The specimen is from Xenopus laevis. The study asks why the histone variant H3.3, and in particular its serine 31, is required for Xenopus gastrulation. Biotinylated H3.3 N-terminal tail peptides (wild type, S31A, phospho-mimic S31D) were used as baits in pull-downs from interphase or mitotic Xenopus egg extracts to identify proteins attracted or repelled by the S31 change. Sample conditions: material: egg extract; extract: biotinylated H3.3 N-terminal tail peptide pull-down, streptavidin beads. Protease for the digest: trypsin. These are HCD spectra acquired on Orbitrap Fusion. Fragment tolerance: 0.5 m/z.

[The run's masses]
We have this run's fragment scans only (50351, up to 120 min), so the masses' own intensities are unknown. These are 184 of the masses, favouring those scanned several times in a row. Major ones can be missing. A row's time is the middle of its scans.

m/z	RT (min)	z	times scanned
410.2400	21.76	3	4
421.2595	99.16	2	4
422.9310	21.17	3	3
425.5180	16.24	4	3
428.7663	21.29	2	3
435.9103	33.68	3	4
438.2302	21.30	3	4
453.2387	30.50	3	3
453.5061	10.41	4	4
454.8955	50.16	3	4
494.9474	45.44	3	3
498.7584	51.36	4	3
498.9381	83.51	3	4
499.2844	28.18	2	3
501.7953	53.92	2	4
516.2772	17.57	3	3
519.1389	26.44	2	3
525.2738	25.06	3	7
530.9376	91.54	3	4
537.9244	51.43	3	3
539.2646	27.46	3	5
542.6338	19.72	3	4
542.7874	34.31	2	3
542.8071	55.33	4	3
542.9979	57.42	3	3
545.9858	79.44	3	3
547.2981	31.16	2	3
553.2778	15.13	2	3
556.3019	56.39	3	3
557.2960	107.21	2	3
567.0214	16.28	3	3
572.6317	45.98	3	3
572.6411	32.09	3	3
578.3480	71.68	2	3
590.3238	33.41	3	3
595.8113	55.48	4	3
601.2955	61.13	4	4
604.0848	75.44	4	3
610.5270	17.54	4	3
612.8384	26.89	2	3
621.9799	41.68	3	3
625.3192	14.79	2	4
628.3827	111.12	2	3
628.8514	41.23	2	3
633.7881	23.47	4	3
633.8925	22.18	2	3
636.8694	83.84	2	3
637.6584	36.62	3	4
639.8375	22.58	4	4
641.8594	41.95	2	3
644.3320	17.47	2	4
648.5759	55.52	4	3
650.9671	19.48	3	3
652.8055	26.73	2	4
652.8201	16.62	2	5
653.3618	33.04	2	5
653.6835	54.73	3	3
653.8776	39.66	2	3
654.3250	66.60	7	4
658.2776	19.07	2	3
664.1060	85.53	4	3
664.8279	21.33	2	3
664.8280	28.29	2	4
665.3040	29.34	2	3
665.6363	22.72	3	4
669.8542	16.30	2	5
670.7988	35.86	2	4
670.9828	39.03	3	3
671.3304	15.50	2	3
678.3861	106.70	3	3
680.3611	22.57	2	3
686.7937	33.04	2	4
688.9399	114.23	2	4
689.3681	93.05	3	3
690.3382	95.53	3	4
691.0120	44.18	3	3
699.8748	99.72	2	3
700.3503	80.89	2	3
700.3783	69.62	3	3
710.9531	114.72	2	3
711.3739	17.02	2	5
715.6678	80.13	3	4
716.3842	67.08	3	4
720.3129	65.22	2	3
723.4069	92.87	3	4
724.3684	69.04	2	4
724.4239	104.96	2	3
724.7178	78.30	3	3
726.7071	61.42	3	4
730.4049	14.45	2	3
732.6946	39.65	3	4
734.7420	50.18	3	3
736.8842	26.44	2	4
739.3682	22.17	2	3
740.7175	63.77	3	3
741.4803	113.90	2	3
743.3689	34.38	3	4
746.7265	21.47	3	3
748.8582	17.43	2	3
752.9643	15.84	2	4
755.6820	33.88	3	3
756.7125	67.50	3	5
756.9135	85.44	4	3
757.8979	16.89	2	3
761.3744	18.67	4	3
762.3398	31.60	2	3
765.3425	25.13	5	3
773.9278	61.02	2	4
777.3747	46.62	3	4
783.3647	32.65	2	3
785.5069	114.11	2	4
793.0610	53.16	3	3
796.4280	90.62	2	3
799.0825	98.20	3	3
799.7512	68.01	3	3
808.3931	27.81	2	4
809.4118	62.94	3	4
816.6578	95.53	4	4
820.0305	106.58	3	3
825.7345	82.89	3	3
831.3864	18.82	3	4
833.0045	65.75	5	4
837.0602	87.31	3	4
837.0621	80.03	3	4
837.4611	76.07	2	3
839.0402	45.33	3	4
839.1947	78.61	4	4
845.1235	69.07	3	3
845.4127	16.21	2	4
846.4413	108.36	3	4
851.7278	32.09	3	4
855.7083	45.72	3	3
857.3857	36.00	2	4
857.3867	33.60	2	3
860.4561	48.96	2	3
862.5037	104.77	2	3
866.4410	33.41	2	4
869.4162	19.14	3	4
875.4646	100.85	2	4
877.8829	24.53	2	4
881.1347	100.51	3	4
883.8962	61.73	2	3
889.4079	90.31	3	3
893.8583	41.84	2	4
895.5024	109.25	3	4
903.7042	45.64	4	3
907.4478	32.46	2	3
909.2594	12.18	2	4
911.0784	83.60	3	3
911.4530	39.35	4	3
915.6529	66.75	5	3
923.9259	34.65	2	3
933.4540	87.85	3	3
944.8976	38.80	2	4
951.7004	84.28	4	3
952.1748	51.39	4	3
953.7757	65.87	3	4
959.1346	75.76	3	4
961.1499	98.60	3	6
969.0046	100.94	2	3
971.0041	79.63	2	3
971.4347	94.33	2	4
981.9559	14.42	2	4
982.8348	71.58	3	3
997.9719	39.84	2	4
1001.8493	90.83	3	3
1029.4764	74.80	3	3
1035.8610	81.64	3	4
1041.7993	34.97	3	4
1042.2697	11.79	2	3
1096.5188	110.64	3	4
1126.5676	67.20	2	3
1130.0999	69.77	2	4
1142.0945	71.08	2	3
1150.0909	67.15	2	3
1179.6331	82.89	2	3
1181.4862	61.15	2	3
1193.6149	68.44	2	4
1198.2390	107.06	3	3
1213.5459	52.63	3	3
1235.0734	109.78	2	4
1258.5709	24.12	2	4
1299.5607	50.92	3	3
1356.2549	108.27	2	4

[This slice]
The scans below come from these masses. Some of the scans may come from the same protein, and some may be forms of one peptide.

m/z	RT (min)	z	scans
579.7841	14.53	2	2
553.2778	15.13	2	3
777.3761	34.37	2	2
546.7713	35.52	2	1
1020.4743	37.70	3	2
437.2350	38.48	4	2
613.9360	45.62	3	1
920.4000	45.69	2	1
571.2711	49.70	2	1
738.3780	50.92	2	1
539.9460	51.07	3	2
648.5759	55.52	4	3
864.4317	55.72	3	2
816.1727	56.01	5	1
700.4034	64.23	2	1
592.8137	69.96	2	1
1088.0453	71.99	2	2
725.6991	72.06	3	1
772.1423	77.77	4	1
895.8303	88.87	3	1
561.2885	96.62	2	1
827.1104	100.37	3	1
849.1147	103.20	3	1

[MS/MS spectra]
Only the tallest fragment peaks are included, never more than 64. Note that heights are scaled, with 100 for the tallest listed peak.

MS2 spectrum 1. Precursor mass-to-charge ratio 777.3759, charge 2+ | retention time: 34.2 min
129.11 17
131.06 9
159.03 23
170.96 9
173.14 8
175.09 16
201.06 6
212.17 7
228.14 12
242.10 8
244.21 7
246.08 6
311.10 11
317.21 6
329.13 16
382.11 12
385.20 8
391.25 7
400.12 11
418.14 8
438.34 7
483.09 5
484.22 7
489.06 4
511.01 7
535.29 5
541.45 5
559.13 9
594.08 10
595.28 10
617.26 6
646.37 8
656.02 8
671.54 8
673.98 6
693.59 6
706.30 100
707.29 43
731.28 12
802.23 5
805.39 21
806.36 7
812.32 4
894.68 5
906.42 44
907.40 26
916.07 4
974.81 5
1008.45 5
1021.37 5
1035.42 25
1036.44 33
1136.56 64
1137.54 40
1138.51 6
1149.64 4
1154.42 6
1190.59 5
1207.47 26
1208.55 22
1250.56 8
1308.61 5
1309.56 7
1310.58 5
Ranked matches:
1. SASTATETVPAFSER 0.99
Protein: Staphylococcal nuclease domain-containing protein (snd1.L, A0A8J0ULR2)
Annotation: 175.09 is y1 +R | 391.25 is y3 +SE | 706.30 is y6 +PAF | 805.39 is y7 +V | 906.42 is y8 +T | 1035.42 is y9 +E | 1136.56 is y10 +T | 1207.47 is y11 +A | 1308.61 is y12 +T | 159.03 is b2 +SA | 246.08 is b3 +S | 418.14 is b5 +TA | 1250.56 is b13 | 1190.59 is y11-NH3 | 228.14 is b3-H2O | 329.13 is b4-H2O | 400.12 is b5-H2O | 731.28 is b8-H2O | 131.06 is a2 | 707.29 is y6 13C | 806.36 is y7 13C | 907.40 is y8 13C | 1137.54 is y10 13C | 1208.55 is y11 13C

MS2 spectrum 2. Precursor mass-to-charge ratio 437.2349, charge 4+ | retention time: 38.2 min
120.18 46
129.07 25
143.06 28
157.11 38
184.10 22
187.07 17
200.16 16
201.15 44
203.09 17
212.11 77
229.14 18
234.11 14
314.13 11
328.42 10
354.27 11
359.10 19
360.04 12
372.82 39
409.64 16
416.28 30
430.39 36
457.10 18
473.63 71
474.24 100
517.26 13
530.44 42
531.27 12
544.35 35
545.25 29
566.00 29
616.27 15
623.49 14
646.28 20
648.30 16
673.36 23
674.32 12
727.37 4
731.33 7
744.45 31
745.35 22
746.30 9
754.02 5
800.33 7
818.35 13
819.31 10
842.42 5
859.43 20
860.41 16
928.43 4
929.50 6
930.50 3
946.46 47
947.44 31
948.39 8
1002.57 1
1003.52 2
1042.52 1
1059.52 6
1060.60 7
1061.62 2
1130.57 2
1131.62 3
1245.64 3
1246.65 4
Ranked matches:
1. AAPNFDALSDAEKLRK 0.99
Protein: Annexin (anxa7.L, Q6DCF9)
Annotation: 416.28 is y3 +LRK | 544.35 is y4 +K | 673.36 is y5 +E | 744.45 is y6 +A | 372.82 is y6++ | 859.43 is y7 +D | 430.39 is y7++ | 946.46 is y8 +S | 474.24 is y8++ | 1059.52 is y9 +L | 530.44 is y9++ | 1130.57 is y10 +A | 566.00 is y10++ | 1245.64 is y11 +D | 623.49 is y11++ | 754.02 is y13++ +NF | 143.06 is b2 +AA | 616.27 is b6 | 129.07 is y1-H2O | 727.37 is y6-NH3 | 842.42 is y7-NH3 | 928.43 is y8-H2O | 929.50 is y8-NH3 | 212.11 is a3 | 354.27 is b4 or y9+++ | 120.18 is imm(F) | 674.32 is y5 13C | 930.50 is y8-NH3 13C | 947.44 is y8 13C

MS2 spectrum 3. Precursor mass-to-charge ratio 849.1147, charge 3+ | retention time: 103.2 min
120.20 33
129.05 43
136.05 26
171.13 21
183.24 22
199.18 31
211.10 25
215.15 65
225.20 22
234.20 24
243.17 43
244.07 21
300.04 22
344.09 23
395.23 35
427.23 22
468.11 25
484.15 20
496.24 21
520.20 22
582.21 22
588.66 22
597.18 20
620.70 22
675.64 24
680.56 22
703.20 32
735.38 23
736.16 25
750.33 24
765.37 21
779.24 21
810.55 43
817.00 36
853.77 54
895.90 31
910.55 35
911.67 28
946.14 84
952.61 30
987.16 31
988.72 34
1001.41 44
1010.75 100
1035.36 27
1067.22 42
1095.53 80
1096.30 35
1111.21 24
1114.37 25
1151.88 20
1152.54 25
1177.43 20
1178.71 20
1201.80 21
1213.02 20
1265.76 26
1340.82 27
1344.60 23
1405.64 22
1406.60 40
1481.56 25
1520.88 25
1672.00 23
Ranked matches:
1. ELLGLEALSTIVESTGAARAEAESK 0.99
Protein: Major vault protein (mvp.S, A0A8J1LWL1)
Annotation: 234.20 is y2 +SK | 1177.43 is y12 | 1405.64 is y14 +VE | 703.20 is y14++ | 810.55 is y16++ +TI | 853.77 is y17++ +S | 910.55 is y18++ +L | 946.14 is y19++ +A | 1010.75 is y20++ +E | 1067.22 is y21++ +L | 1095.53 is y22++ +G | 1152.54 is y23++ +L | 243.17 is b2 +EL | 620.70 is b12++ | 779.24 is b15++ +EST | 129.05 is y1-H2O | 225.20 is b2-H2O | 395.23 is b4-H2O | 215.15 is a2

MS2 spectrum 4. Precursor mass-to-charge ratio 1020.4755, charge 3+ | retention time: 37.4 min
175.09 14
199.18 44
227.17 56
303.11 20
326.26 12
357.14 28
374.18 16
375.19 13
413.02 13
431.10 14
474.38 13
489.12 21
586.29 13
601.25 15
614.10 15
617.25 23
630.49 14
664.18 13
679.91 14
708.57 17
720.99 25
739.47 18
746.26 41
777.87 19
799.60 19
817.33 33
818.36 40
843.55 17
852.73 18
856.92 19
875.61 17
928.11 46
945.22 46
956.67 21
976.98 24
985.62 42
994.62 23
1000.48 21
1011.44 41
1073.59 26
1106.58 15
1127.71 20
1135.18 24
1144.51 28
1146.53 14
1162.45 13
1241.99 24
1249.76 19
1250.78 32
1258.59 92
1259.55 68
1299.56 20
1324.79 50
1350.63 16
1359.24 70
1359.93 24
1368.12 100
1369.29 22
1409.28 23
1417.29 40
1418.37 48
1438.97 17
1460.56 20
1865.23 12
Ranked matches:
1. LLVSMCQGNRDENQNVNAQQAEQDAQR 0.99
Protein: Annexin (anxa7.L, Q6DCF9)
Annotation: 175.09 is y1 +R | 303.11 is y2 +Q | 374.18 is y3 +A | 489.12 is y4 +D | 617.25 is y5 +Q | 746.26 is y6 +E | 817.33 is y7 +A | 1073.59 is y9 +QQ | 1144.51 is y10 +A | 1258.59 is y11 +N | 1417.29 is y25++ | 227.17 is b2 +LL | 326.26 is b3 +V | 1460.56 is b13 | 357.14 is y3-NH3 | 1249.76 is y22-H2O++ | 199.18 is a2 | 945.22 is y25+++ or y8 | 1259.55 is y11 13C

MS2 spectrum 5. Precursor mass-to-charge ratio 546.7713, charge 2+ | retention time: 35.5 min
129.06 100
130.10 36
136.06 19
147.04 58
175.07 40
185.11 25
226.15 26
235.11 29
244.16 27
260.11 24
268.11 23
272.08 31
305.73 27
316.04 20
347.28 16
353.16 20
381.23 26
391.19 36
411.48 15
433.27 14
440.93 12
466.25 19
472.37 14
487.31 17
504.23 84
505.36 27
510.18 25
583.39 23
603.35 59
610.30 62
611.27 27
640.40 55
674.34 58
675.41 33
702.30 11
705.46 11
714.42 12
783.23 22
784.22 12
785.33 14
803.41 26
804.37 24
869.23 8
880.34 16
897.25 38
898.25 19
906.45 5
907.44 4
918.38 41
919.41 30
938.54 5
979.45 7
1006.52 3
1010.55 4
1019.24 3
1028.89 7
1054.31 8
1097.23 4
Ranked matches:
1. SSDEAVILCR 0.99
Protein: 26S proteasome non-ATPase regulatory subunit 13 (psmd13.S, Q66IX2)
Annotation: 391.19 is y3 +LCR | 504.23 is y4 +I | 603.35 is y5 +V | 674.34 is y6 +A | 803.41 is y7 +E | 702.30 is b7 | 260.11 is y2-H2O | 487.31 is y4-NH3 | 272.08 is b3-H2O | 147.04 is a2 | 175.07 is y1 or b2 | 918.38 is y8 or b9 | 505.36 is y4 13C | 675.41 is y6 13C

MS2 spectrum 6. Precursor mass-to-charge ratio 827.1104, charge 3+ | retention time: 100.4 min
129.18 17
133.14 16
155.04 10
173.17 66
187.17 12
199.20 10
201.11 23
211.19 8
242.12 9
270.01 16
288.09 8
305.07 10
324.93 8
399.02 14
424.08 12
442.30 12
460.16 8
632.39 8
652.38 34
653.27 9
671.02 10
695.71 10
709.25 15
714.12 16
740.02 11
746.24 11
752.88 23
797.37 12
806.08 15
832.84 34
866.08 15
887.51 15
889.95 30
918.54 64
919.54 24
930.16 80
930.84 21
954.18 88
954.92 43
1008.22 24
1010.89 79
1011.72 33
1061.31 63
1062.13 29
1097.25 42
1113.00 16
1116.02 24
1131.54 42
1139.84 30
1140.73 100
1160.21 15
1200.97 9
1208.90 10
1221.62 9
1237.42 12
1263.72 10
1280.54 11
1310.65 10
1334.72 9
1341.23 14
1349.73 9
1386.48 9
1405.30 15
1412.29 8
Ranked matches:
1. SLSATIAGDTSGDYRRLLLAITGQ 0.90
Protein: a variant or close relative of Annexin (anxa7.L, Q6DCF9)
Annotation: 305.07 is y3 +TGQ | 1140.73 is y10 | 652.38 is y11++ +Y | 832.84 is y15++ | 889.95 is y16++ +D | 918.54 is y17++ +G | 954.18 is y18++ +A | 1010.89 is y19++ +I | 1061.31 is y20++ +T | 201.11 is b2 +SL | 460.16 is b5 +SAT | 442.30 is b5-H2O | 173.17 is a2 | 288.09 is b3 or y3-NH3

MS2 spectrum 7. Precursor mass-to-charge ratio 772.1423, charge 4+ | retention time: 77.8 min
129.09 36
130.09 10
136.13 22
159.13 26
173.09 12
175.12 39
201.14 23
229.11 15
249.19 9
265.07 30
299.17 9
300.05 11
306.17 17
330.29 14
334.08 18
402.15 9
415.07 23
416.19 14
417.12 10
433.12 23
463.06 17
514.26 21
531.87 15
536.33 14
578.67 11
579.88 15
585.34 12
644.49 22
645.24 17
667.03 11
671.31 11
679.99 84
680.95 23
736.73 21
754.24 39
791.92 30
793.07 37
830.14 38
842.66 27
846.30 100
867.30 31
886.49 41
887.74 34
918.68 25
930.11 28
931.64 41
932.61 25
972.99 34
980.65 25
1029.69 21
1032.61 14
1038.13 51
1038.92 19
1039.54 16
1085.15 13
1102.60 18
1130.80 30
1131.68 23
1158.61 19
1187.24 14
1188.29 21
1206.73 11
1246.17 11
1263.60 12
Ranked matches:
1. EYGTVYLGKDTSGENIAESLVAEGLASRR 0.99
Protein: Staphylococcal nuclease domain-containing protein (snd1.L, A0A8J0ULR2)
Annotation: 175.12 is y1 +R | 330.29 is y6++ | 536.33 is y10++ | 1158.61 is y11 +S | 579.88 is y11++ | 644.49 is y12++ +E | 679.99 is y13++ +A | 736.73 is y14++ +I | 886.49 is y17++ +GEN | 930.11 is y18++ +S | 980.65 is y19++ +T | 1038.13 is y20++ +D | 1130.80 is y22++ +GK | 754.24 is y22+++ | 1187.24 is y23++ +L | 791.92 is y23+++ | 846.30 is y24+++ +Y | 433.12 is b4-H2O | 265.07 is a2 | 136.13 is imm(Y)

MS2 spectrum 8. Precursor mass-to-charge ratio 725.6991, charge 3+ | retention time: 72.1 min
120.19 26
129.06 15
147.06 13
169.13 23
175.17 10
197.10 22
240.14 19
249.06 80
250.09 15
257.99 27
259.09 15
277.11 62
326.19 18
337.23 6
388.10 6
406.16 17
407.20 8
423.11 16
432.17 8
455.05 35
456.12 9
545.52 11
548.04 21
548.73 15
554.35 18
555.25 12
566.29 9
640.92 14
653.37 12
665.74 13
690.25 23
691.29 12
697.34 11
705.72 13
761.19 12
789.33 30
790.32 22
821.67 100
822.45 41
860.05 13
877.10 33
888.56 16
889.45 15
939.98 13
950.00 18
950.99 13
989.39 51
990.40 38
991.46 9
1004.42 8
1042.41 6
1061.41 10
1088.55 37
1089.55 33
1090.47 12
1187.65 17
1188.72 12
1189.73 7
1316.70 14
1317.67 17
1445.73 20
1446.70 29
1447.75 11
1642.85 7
Ranked matches:
1. FEEQPVEEVVTVVEEKER 0.99
Protein: Staphylococcal nuclease domain-containing protein (snd1.L, A0A8J0ULR2)
Annotation: 175.17 is y1 +R | 432.17 is y3 +KE | 690.25 is y5 +EE | 789.33 is y6 +V | 888.56 is y7 +V | 989.39 is y8 +T | 1088.55 is y9 +V | 1187.65 is y10 +V | 1316.70 is y11 +E | 1445.73 is y12 +E | 821.67 is y14++ +PV | 548.04 is y14+++ | 950.00 is y16++ +EQ | 277.11 is b2 +FE | 406.16 is b3 +E | 388.10 is b3-H2O | 249.06 is a2 | 691.29 is y5 13C | 990.40 is y8 13C | 1089.55 is y9 13C | 1188.72 is y10 13C

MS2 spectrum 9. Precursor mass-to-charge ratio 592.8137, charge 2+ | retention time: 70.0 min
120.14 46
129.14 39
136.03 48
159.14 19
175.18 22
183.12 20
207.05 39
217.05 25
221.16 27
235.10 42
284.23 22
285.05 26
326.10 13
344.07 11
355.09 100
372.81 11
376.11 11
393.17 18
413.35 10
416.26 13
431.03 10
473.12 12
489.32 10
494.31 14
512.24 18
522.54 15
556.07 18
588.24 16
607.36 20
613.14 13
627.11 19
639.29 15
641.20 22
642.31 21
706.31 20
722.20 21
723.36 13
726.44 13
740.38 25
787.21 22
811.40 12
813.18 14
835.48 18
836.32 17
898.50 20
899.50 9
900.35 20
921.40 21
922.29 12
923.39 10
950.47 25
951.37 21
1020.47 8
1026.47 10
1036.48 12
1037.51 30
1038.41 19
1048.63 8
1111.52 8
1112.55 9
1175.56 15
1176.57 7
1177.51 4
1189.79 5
Ranked matches:
1. FSDEVLTVFK 0.99
Protein: THO complex 1 protein L homeolog isoform X1 (thoc1.L, A0A8J0VH70)
Annotation: 393.17 is y3 +VFK | 494.31 is y4 +T | 607.36 is y5 +L | 706.31 is y6 +V | 835.48 is y7 +E | 950.47 is y8 +D | 1037.51 is y9 +S | 235.10 is b2 +FS | 129.14 is y1-H2O | 217.05 is b2-H2O | 207.05 is a2 | 1020.47 is b9-H2O or y9-NH3

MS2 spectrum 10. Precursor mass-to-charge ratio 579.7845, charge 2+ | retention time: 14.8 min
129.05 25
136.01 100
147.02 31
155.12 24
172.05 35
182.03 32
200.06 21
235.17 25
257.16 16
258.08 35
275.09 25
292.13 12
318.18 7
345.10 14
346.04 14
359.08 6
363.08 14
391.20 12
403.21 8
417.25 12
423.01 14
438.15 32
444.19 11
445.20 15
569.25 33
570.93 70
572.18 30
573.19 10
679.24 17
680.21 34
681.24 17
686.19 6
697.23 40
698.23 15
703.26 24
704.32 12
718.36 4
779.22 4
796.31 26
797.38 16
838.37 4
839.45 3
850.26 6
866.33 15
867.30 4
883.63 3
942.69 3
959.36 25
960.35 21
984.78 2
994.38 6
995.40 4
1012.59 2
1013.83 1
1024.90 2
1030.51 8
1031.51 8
Ranked matches:
1. QAYVQMYQK 0.99
Protein: Annexin (anxa7.L, Q6DCF9)
Annotation: 147.02 is y1 +K | 275.09 is y2 +Q | 438.15 is y3 +Y | 569.25 is y4 +M | 697.23 is y5 +Q | 796.31 is y6 +V | 959.36 is y7 +Y | 1030.51 is y8 +A | 200.06 is b2 +QA | 363.08 is b3 +Y | 129.05 is y1-H2O | 257.16 is y2-H2O | 258.08 is y2-NH3 | 679.24 is y5-H2O | 680.21 is y5-NH3 | 779.22 is y6-NH3 | 182.03 is b2-H2O | 345.10 is b3-H2O | 444.19 is b4-H2O | 445.20 is b4-NH3 | 703.26 is b6-H2O | 866.33 is b7-H2O | 994.38 is b8-H2O | 172.05 is a2 | 570.93 is p-H2O++ | 136.01 is imm(Y) | 681.24 is y5-NH3 13C | 698.23 is y5 13C | 704.32 is b6-H2O 13C | 797.38 is y6 13C

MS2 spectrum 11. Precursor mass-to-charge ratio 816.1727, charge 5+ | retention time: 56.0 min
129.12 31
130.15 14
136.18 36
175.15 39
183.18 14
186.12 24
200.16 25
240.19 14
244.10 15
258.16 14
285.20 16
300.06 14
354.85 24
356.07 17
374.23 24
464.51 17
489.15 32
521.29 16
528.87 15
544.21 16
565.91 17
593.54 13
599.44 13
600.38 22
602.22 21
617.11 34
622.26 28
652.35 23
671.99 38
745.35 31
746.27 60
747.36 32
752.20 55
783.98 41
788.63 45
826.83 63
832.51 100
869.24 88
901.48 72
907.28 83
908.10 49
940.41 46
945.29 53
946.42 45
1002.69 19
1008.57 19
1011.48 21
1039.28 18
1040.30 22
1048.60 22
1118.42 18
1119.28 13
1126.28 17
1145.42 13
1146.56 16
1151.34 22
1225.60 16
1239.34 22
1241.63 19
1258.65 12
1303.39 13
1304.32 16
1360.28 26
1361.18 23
Ranked matches:
1. SDTSGHFERLLVSMCQGNRDENQNVNAQQAEQDAQR with an M+1 precursor 0.85
Protein: Annexin (anxa7.L, Q6DCF9)
Annotation: 175.15 is y1 +R | 374.23 is y3 +AQ | 489.15 is y4 +D | 617.11 is y5 +Q | 746.27 is y6 +E | 945.29 is y8 +QA | 565.91 is b10++ | 622.26 is b11++ +L | 671.99 is b12++ +V | 832.51 is b15++ +SMC | 745.35 is b20+++ | 788.63 is b21+++ +E | 1239.34 is b22++ +N | 1303.39 is b23++ +Q | 869.24 is b23+++ | 1360.28 is b24++ +N | 907.28 is b24+++ | 940.41 is b25+++ +V | 285.20 is y2-H2O | 1048.60 is y18-H2O++ | 1225.60 is b11-H2O | 1258.65 is y11 or y22++ | 747.36 is y6 13C

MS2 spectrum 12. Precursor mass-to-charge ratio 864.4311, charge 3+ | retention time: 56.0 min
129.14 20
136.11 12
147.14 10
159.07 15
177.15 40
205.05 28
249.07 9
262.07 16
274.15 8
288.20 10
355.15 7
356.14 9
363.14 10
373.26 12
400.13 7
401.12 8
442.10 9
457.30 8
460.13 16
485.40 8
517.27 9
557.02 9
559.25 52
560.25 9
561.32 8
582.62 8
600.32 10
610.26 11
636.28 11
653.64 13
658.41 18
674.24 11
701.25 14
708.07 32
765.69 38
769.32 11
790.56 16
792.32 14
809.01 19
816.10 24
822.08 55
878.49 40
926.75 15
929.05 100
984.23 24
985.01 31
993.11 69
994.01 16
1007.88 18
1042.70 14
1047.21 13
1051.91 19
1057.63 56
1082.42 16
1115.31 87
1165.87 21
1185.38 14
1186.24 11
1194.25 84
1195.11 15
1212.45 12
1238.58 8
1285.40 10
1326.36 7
Ranked matches:
1. GFGTDEQTIIDVVANRSNDQRQK 0.99
Protein: Annexin (anxa7.L, Q6DCF9)
Annotation: 147.14 is y1 +K | 559.25 is y4 +QRQ | 674.24 is y5 +D | 658.41 is y11++ | 708.07 is y12++ +V | 765.69 is y13++ +D | 822.08 is y14++ +I | 878.49 is y15++ +I | 929.05 is y16++ +T | 993.11 is y17++ +Q | 1057.63 is y18++ +E | 1115.31 is y19++ +D | 1165.87 is y20++ +T | 1194.25 is y21++ +G | 205.05 is b2 +GF | 262.07 is b3 +G | 363.14 is b4 +T | 984.23 is y17-H2O++ | 460.13 is b5-H2O | 177.15 is a2 | 560.25 is y4 13C

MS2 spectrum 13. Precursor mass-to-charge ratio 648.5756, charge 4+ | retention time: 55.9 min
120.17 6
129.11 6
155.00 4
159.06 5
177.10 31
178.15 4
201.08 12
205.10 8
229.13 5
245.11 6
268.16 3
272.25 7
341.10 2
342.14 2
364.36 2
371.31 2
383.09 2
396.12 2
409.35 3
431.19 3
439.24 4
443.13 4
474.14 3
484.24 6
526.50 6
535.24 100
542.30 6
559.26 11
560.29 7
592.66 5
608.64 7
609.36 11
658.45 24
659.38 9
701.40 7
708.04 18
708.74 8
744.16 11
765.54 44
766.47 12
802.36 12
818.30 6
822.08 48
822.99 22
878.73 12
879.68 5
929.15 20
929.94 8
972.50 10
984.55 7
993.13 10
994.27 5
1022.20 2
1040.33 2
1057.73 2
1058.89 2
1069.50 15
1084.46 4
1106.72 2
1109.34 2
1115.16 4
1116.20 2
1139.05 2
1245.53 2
The same neutral mass as scan 12, at another charge and at about the same time. The peaks in common include that scan's y12++, y13++, y14++, y15++, y16++, y17++, y18++ and y19++.
Ranked matches:
1. GFGTDEQTIIDVVANRSNDQRQK 0.99
Protein: Annexin (anxa7.L, Q6DCF9)
Annotation: 431.19 is y3 +RQK | 559.26 is y4 +Q | 658.45 is y11++ | 708.04 is y12++ +V | 765.54 is y13++ +D | 822.08 is y14++ +I | 878.73 is y15++ +I | 929.15 is y16++ +T | 993.13 is y17++ +Q | 1057.73 is y18++ +E | 1115.16 is y19++ +D | 744.16 is y19+++ | 205.10 is b2 +GF | 129.11 is y1-H2O | 818.30 is b8-H2O | 177.10 is a2 | 120.17 is imm(F)

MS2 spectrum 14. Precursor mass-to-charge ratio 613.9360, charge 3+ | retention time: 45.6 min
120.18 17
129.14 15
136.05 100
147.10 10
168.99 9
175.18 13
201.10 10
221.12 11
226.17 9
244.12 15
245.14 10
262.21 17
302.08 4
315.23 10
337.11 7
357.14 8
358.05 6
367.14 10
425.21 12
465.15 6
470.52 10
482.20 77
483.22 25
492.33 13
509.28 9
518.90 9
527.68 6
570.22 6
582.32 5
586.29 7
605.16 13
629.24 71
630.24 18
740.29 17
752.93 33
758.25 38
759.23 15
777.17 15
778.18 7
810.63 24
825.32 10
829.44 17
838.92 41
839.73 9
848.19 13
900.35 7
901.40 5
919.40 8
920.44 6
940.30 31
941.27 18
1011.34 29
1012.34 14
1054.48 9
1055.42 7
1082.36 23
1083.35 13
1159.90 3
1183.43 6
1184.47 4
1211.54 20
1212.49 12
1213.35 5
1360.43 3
Ranked matches:
1. YGDFRADDAAEFGYSR 0.99
Protein: Staphylococcal nuclease domain-containing protein (snd1.L, A0A8J0ULR2)
Annotation: 175.18 is y1 +R | 262.21 is y2 +S | 425.21 is y3 +Y | 482.20 is y4 +G | 629.24 is y5 +F | 315.23 is y5++ | 758.25 is y6 +E | 829.44 is y7 +A | 900.35 is y8 +A | 752.93 is y13++ | 810.63 is y14++ +D | 838.92 is y15++ +G | 221.12 is b2 +YG | 825.32 is b7 | 940.30 is b8 +D | 470.52 is b8++ | 1011.34 is b9 +A | 1082.36 is b10 +A | 1211.54 is b11 +E | 244.12 is y2-H2O | 740.29 is y6-H2O | 120.18 is imm(F) | 136.05 is imm(Y) | 630.24 is y5 13C | 759.23 is y6 13C | 901.40 is y8 13C | 941.27 is b8 13C | 1012.34 is b9 13C | 1083.35 is b10 13C | 1212.49 is b11 13C

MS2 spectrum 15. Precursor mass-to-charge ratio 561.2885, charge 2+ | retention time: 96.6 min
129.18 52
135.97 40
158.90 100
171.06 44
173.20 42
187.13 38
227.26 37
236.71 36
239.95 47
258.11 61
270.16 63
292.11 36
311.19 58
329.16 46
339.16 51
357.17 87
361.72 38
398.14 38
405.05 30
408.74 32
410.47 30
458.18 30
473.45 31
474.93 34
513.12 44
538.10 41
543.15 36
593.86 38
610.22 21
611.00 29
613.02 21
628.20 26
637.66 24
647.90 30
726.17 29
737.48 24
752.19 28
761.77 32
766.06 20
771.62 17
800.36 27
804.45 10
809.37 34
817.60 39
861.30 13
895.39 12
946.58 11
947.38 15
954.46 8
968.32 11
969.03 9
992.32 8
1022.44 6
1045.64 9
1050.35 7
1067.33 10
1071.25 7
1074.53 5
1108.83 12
Ranked matches: no confident match

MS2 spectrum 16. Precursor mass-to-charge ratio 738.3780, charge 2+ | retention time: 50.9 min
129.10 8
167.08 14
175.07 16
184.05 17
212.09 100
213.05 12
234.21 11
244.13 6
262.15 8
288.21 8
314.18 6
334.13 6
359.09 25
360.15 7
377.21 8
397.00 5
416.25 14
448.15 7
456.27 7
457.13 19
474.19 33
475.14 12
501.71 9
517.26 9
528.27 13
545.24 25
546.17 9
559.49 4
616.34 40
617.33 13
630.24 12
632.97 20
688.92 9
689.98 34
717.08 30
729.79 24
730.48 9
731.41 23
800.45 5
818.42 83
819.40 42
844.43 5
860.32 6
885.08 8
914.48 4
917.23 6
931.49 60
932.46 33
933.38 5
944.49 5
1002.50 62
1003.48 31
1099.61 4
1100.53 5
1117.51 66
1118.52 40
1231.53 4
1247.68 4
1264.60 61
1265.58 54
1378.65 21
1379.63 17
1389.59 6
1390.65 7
Ranked matches:
1. PNFDALSDAEKLR 0.99
Protein: Annexin (anxa7.L, Q6DCF9)
Annotation: 175.07 is y1 +R | 288.21 is y2 +L | 416.25 is y3 +K | 616.34 is y5 +AE | 731.41 is y6 +D | 818.42 is y7 +S | 931.49 is y8 +L | 1002.50 is y9 +A | 501.71 is y9++ | 1117.51 is y10 +D | 559.49 is y10++ | 1264.60 is y11 +F | 632.97 is y11++ | 1378.65 is y12 +N | 689.98 is y12++ | 212.09 is b2 +PN | 359.09 is b3 +F | 474.19 is b4 +D | 860.32 is b8 | 800.45 is y7-H2O | 1099.61 is y10-H2O | 1100.53 is y10-NH3 | 1247.68 is y11-NH3 | 456.27 is b4-H2O | 457.13 is b4-NH3 | 184.05 is a2 | 517.26 is a5 | 630.24 is a6 | 528.27 is b5-NH3 or y4-NH3 | 545.24 is b5 or y4 | 360.15 is b3 13C | 475.14 is b4 13C | 617.33 is y5 13C | 819.40 is y7 13C | 932.46 is y8 13C | 1003.48 is y9 13C | 1118.52 is y10 13C | 1265.58 is y11 13C | 1379.63 is y12 13C

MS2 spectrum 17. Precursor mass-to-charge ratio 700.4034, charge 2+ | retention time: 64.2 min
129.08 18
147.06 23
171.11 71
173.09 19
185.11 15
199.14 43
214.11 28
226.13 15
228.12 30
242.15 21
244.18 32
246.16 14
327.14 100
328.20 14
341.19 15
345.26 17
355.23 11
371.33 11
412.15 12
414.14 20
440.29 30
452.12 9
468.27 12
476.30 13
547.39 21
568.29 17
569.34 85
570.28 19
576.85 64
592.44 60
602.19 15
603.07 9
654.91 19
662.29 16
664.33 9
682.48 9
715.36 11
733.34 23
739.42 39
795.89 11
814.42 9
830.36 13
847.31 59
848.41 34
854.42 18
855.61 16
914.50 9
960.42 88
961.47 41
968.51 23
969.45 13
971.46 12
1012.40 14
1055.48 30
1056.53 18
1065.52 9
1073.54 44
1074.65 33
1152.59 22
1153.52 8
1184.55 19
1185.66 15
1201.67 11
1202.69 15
Ranked matches:
1. VVQILNADAMVVK 0.99
Protein: Staphylococcal nuclease domain-containing protein (snd1.L, A0A8J0ULR2)
Annotation: 147.06 is y1 +K | 246.16 is y2 +V | 345.26 is y3 +V | 476.30 is y4 +M | 547.39 is y5 +A | 662.29 is y6 +D | 733.34 is y7 +A | 847.31 is y8 +N | 960.42 is y9 +L | 1073.54 is y10 +I | 1201.67 is y11 +Q | 199.14 is b2 +VV | 327.14 is b3 +Q | 440.29 is b4 +I | 1055.48 is b10 | 129.08 is y1-H2O | 228.12 is y2-H2O | 715.36 is y7-H2O | 830.36 is y8-NH3 | 1184.55 is y11-NH3 | 171.11 is a2 | 412.15 is a4 | 848.41 is y8 13C | 961.47 is y9 13C | 1074.65 is y10 13C | 1185.66 is y11-NH3 13C

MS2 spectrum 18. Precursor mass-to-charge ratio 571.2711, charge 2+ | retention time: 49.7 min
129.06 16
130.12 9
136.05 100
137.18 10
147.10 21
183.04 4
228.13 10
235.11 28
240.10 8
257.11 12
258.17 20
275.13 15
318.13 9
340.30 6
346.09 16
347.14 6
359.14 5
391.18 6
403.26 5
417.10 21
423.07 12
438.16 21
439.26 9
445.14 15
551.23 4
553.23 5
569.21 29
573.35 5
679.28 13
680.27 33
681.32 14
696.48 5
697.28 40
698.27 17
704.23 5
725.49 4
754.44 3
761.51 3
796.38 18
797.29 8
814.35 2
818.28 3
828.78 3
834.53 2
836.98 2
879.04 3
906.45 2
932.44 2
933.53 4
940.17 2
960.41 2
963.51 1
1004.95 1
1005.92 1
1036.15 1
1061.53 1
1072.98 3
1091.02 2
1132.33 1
Compared with scan 10, this peptide measures about 17.03 Da lighter. Recurring here: scan 10's y1, y2, y3, y4, y5 and y6. Shifted by that mass: scan 10's b2 to 183.04, b3 to 346.09.
Ranked matches:
1. [Gln->pyro-Glu]-QAYVQMYQK 0.99
Protein: Annexin (anxa7.L, Q6DCF9)
Annotation: 147.10 is y1 +K | 275.13 is y2 +Q | 438.16 is y3 +Y | 569.21 is y4 +M | 697.28 is y5 +Q | 796.38 is y6 +V | 183.04 is b2 +[Gln->pyro-Glu]-QA | 346.09 is b3 +Y | 445.14 is b4 +V | 573.35 is b5 +Q | 704.23 is b6 +M | 129.06 is y1-H2O | 257.11 is y2-H2O | 258.17 is y2-NH3 | 551.23 is y4-H2O | 679.28 is y5-H2O | 680.27 is y5-NH3 | 318.13 is a3 | 136.05 is imm(Y) | 439.26 is y3 13C | 681.32 is y5-NH3 13C | 698.27 is y5 13C | 797.29 is y6 13C

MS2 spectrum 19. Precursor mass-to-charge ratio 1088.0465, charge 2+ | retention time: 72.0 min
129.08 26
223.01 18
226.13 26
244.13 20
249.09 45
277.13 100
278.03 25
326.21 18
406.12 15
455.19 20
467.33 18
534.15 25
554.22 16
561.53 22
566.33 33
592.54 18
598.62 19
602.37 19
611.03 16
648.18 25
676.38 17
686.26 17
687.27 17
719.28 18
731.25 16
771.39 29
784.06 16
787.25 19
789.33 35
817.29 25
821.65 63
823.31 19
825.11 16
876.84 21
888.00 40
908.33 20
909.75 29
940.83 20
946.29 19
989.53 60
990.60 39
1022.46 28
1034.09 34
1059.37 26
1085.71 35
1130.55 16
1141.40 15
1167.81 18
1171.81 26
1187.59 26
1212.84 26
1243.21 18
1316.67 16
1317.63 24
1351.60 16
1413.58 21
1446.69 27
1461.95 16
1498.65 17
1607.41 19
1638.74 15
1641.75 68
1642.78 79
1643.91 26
Same neutral mass as scan 8, at another charge and at about the same time. Recurring here: scan 8's b2, b3, y6, y8, y10, y11 and y14++.
Ranked matches:
1. FEEQPVEEVVTVVEEKER 0.99
Protein: Staphylococcal nuclease domain-containing protein (snd1.L, A0A8J0ULR2)
Annotation: 789.33 is y6 | 989.53 is y8 +TV | 1187.59 is y10 +VV | 1316.67 is y11 +E | 1641.75 is y14 +PVE | 821.65 is y14++ | 277.13 is b2 +FE | 406.12 is b3 +E | 534.15 is b4 +Q | 771.39 is y6-H2O | 249.09 is a2 | 990.60 is y8 13C | 1642.78 is y14 13C

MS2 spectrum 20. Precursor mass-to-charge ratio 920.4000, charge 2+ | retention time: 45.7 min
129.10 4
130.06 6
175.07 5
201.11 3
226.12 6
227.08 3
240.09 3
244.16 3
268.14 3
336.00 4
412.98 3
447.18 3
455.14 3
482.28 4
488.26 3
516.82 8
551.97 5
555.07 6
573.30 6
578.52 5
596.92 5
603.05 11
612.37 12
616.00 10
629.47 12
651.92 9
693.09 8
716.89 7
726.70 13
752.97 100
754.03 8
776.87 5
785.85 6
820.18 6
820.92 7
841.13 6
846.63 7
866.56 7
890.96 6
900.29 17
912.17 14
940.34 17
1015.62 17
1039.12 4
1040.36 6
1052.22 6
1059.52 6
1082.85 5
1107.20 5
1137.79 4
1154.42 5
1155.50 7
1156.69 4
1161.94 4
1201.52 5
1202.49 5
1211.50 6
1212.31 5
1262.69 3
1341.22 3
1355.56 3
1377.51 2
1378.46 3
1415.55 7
The same neutral mass as scan 14, at another charge and at about the same time. Shared peaks include that scan's b8, b11, y1, y4, y5, y8 and y13++.
Ranked matches:
1. YGDFRADDAAEFGYSR 0.99
Protein: Staphylococcal nuclease domain-containing protein (snd1.L, A0A8J0ULR2)
Annotation: 175.07 is y1 +R | 482.28 is y4 +GYS | 629.47 is y5 +F | 900.29 is y8 +AAE | 1015.62 is y9 +D | 1201.52 is y11 +AD | 752.97 is y13++ +FR | 336.00 is b3 +YGD | 940.34 is b8 | 1211.50 is b11 +AAE | 1415.55 is b13 +FG | 244.16 is y2-H2O | 612.37 is y5-NH3 | 693.09 is b6-NH3 | 455.14 is a4

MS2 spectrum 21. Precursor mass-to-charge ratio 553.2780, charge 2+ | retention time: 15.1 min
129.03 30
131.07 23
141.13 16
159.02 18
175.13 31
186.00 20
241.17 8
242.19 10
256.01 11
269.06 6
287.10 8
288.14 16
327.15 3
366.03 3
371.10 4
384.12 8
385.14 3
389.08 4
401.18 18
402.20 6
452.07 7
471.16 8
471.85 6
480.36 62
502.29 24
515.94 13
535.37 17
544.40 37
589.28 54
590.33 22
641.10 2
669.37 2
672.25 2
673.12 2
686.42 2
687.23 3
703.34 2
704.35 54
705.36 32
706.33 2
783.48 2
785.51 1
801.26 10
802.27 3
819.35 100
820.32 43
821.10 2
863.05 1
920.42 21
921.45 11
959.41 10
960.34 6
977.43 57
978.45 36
Ranked matches:
1. GAGTDDSTLIR 0.99
Protein: Annexin (anxa7.L, Q6DCF9)
Annotation: 175.13 is y1 +R | 288.14 is y2 +I | 401.18 is y3 +L | 502.29 is y4 +T | 589.28 is y5 +S | 704.35 is y6 +D | 819.35 is y7 +D | 920.42 is y8 +T | 977.43 is y9 +G | 129.03 is b2 +GA | 186.00 is b3 +G | 287.10 is b4 +T | 686.42 is y6-H2O | 959.41 is y9-H2O | 480.36 is y9-H2O++ | 515.94 is y10-H2O++ | 269.06 is b4-H2O | 384.12 is b5-H2O | 544.40 is p-H2O++ | 385.14 is b5-H2O 13C | 590.33 is y5 13C | 705.36 is y6 13C | 820.32 is y7 13C | 921.45 is y8 13C | 978.45 is y9 13C

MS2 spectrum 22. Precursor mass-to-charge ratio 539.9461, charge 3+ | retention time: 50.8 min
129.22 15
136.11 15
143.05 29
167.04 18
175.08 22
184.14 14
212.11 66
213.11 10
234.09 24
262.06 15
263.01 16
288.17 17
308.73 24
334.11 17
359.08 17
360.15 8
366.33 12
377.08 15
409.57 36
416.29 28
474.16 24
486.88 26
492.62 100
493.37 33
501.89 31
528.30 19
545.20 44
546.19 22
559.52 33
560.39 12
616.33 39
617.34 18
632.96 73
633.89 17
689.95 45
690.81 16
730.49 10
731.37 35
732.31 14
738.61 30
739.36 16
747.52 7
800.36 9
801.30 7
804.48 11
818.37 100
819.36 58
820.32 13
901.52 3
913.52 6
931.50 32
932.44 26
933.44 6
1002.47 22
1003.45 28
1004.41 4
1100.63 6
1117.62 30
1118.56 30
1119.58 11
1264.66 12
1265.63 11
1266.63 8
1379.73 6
Against scan 2, the neutral mass is about 128.09 Da lighter. Recurring here: that scan's b2. Shifted by that mass: that scan's y3 to 288.17 (y2 here), y4 to 416.29 (y3 here), y5 to 545.20 (y4 here), y6 to 616.33 (y5 here), y7 to 731.37 (y6 here).
Ranked matches:
1. AAPNFDALSDAEKLR 0.99
Protein: Annexin (anxa7.L, Q6DCF9)
Annotation: 175.08 is y1 +R | 288.17 is y2 +L | 416.29 is y3 +K | 545.20 is y4 +E | 616.33 is y5 +A | 731.37 is y6 +D | 366.33 is y6++ | 818.37 is y7 +S | 409.57 is y7++ | 931.50 is y8 +L | 1117.62 is y10 +DA | 559.52 is y10++ | 1264.66 is y11 +F | 632.96 is y11++ | 689.95 is y12++ +N | 738.61 is y13++ +P | 143.05 is b2 +AA | 800.36 is b8 | 913.52 is y8-H2O | 1100.63 is y10-NH3 | 212.11 is a3 | 308.73 is y5++ or b6++ | 492.62 is y13+++ or b10-H2O++ | 501.89 is y9++ or b10++ | 528.30 is y4-NH3 or b11-H2O++ | 1002.47 is b10 or y9 | 617.34 is y5 13C | 732.31 is y6 13C | 819.36 is y7 13C | 1265.63 is y11 13C

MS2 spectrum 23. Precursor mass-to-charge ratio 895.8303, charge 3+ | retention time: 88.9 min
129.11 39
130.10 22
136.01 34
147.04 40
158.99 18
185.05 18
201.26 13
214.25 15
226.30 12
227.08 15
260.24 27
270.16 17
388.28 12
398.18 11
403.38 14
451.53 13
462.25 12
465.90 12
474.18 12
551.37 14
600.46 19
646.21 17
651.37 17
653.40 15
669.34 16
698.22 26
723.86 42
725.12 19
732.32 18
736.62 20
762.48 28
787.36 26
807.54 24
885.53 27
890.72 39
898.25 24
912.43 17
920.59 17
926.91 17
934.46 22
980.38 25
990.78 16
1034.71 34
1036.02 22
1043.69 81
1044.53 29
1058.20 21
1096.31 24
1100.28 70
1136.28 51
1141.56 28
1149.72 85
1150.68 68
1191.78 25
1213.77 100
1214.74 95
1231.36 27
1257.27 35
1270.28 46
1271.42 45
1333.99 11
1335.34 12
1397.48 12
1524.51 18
Ranked matches:
1. GAGTDDSTLIRIIATRSEIDLVQIK 0.90
Protein: a variant or close relative of Annexin (anxa7.L, Q6DCF9)
Annotation: 147.04 is y1 +K | 260.24 is y2 +I | 388.28 is y3 +Q | 600.46 is y5 +LV | 651.37 is y11++ | 934.46 is y16++ | 723.86 is y19+++ +STL | 762.48 is y20+++ +D | 1043.69 is b20++ | 1100.28 is b21++ +L | 1149.72 is b22++ +V | 1213.77 is b23++ +Q | 1270.28 is b24++ +I | 920.59 is b18-H2O++ | 1034.71 is b20-H2O++ | 129.11 is b2 or y1-H2O

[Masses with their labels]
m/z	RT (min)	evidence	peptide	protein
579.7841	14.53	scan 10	QAYVQMYQK	anxa7.L
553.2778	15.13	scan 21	GAGTDDSTLIR	anxa7.L
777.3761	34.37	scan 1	SASTATETVPAFSER	snd1.L
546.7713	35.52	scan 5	SSDEAVILCR	psmd13.S
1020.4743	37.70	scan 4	LLVSMCQGNRDENQNVNAQQAEQDAQR	anxa7.L
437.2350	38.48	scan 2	AAPNFDALSDAEKLRK	anxa7.L
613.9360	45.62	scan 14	YGDFRADDAAEFGYSR	snd1.L
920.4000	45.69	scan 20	YGDFRADDAAEFGYSR	snd1.L
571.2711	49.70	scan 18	[Gln->pyro-Glu]-QAYVQMYQK	anxa7.L
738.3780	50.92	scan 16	PNFDALSDAEKLR	anxa7.L
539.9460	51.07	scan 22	AAPNFDALSDAEKLR	anxa7.L
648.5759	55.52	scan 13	GFGTDEQTIIDVVANRSNDQRQK	anxa7.L
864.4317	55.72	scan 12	GFGTDEQTIIDVVANRSNDQRQK	anxa7.L
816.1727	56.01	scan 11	SDTSGHFERLLVSMCQGNRDENQNVNAQQAEQDAQR with an M+1 precursor	anxa7.L
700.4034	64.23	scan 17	VVQILNADAMVVK	snd1.L
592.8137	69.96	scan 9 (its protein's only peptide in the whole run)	FSDEVLTVFK	thoc1.L (rests on one peptide)
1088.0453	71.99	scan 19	FEEQPVEEVVTVVEEKER	snd1.L
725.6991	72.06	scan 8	FEEQPVEEVVTVVEEKER	snd1.L
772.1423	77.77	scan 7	EYGTVYLGKDTSGENIAESLVAEGLASRR	snd1.L
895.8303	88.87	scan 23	GAGTDDSTLIRIIATRSEIDLVQIK	a variant or close relative of anxa7.L
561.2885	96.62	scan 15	unknown	-
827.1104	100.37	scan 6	SLSATIAGDTSGDYRRLLLAITGQ	a variant or close relative of anxa7.L
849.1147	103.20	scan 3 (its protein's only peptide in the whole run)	ELLGLEALSTIVESTGAARAEAESK	mvp.S (rests on one peptide)

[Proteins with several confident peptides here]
- Scans 1, 7, 8, 14, 17, 19 and 20: 5 peptides of Staphylococcal nuclease domain-containing protein (snd1.L, A0A8J0ULR2). These scans cover residues 104-132, 343-355, 421-435, 658-675 and 892-907 of its 907 residues.
- Scans 2, 4, 6, 10, 11, 12, 13, 16, 18, 21, 22 and 23: 10 peptides of Annexin (anxa7.L, Q6DCF9) or of its close relatives.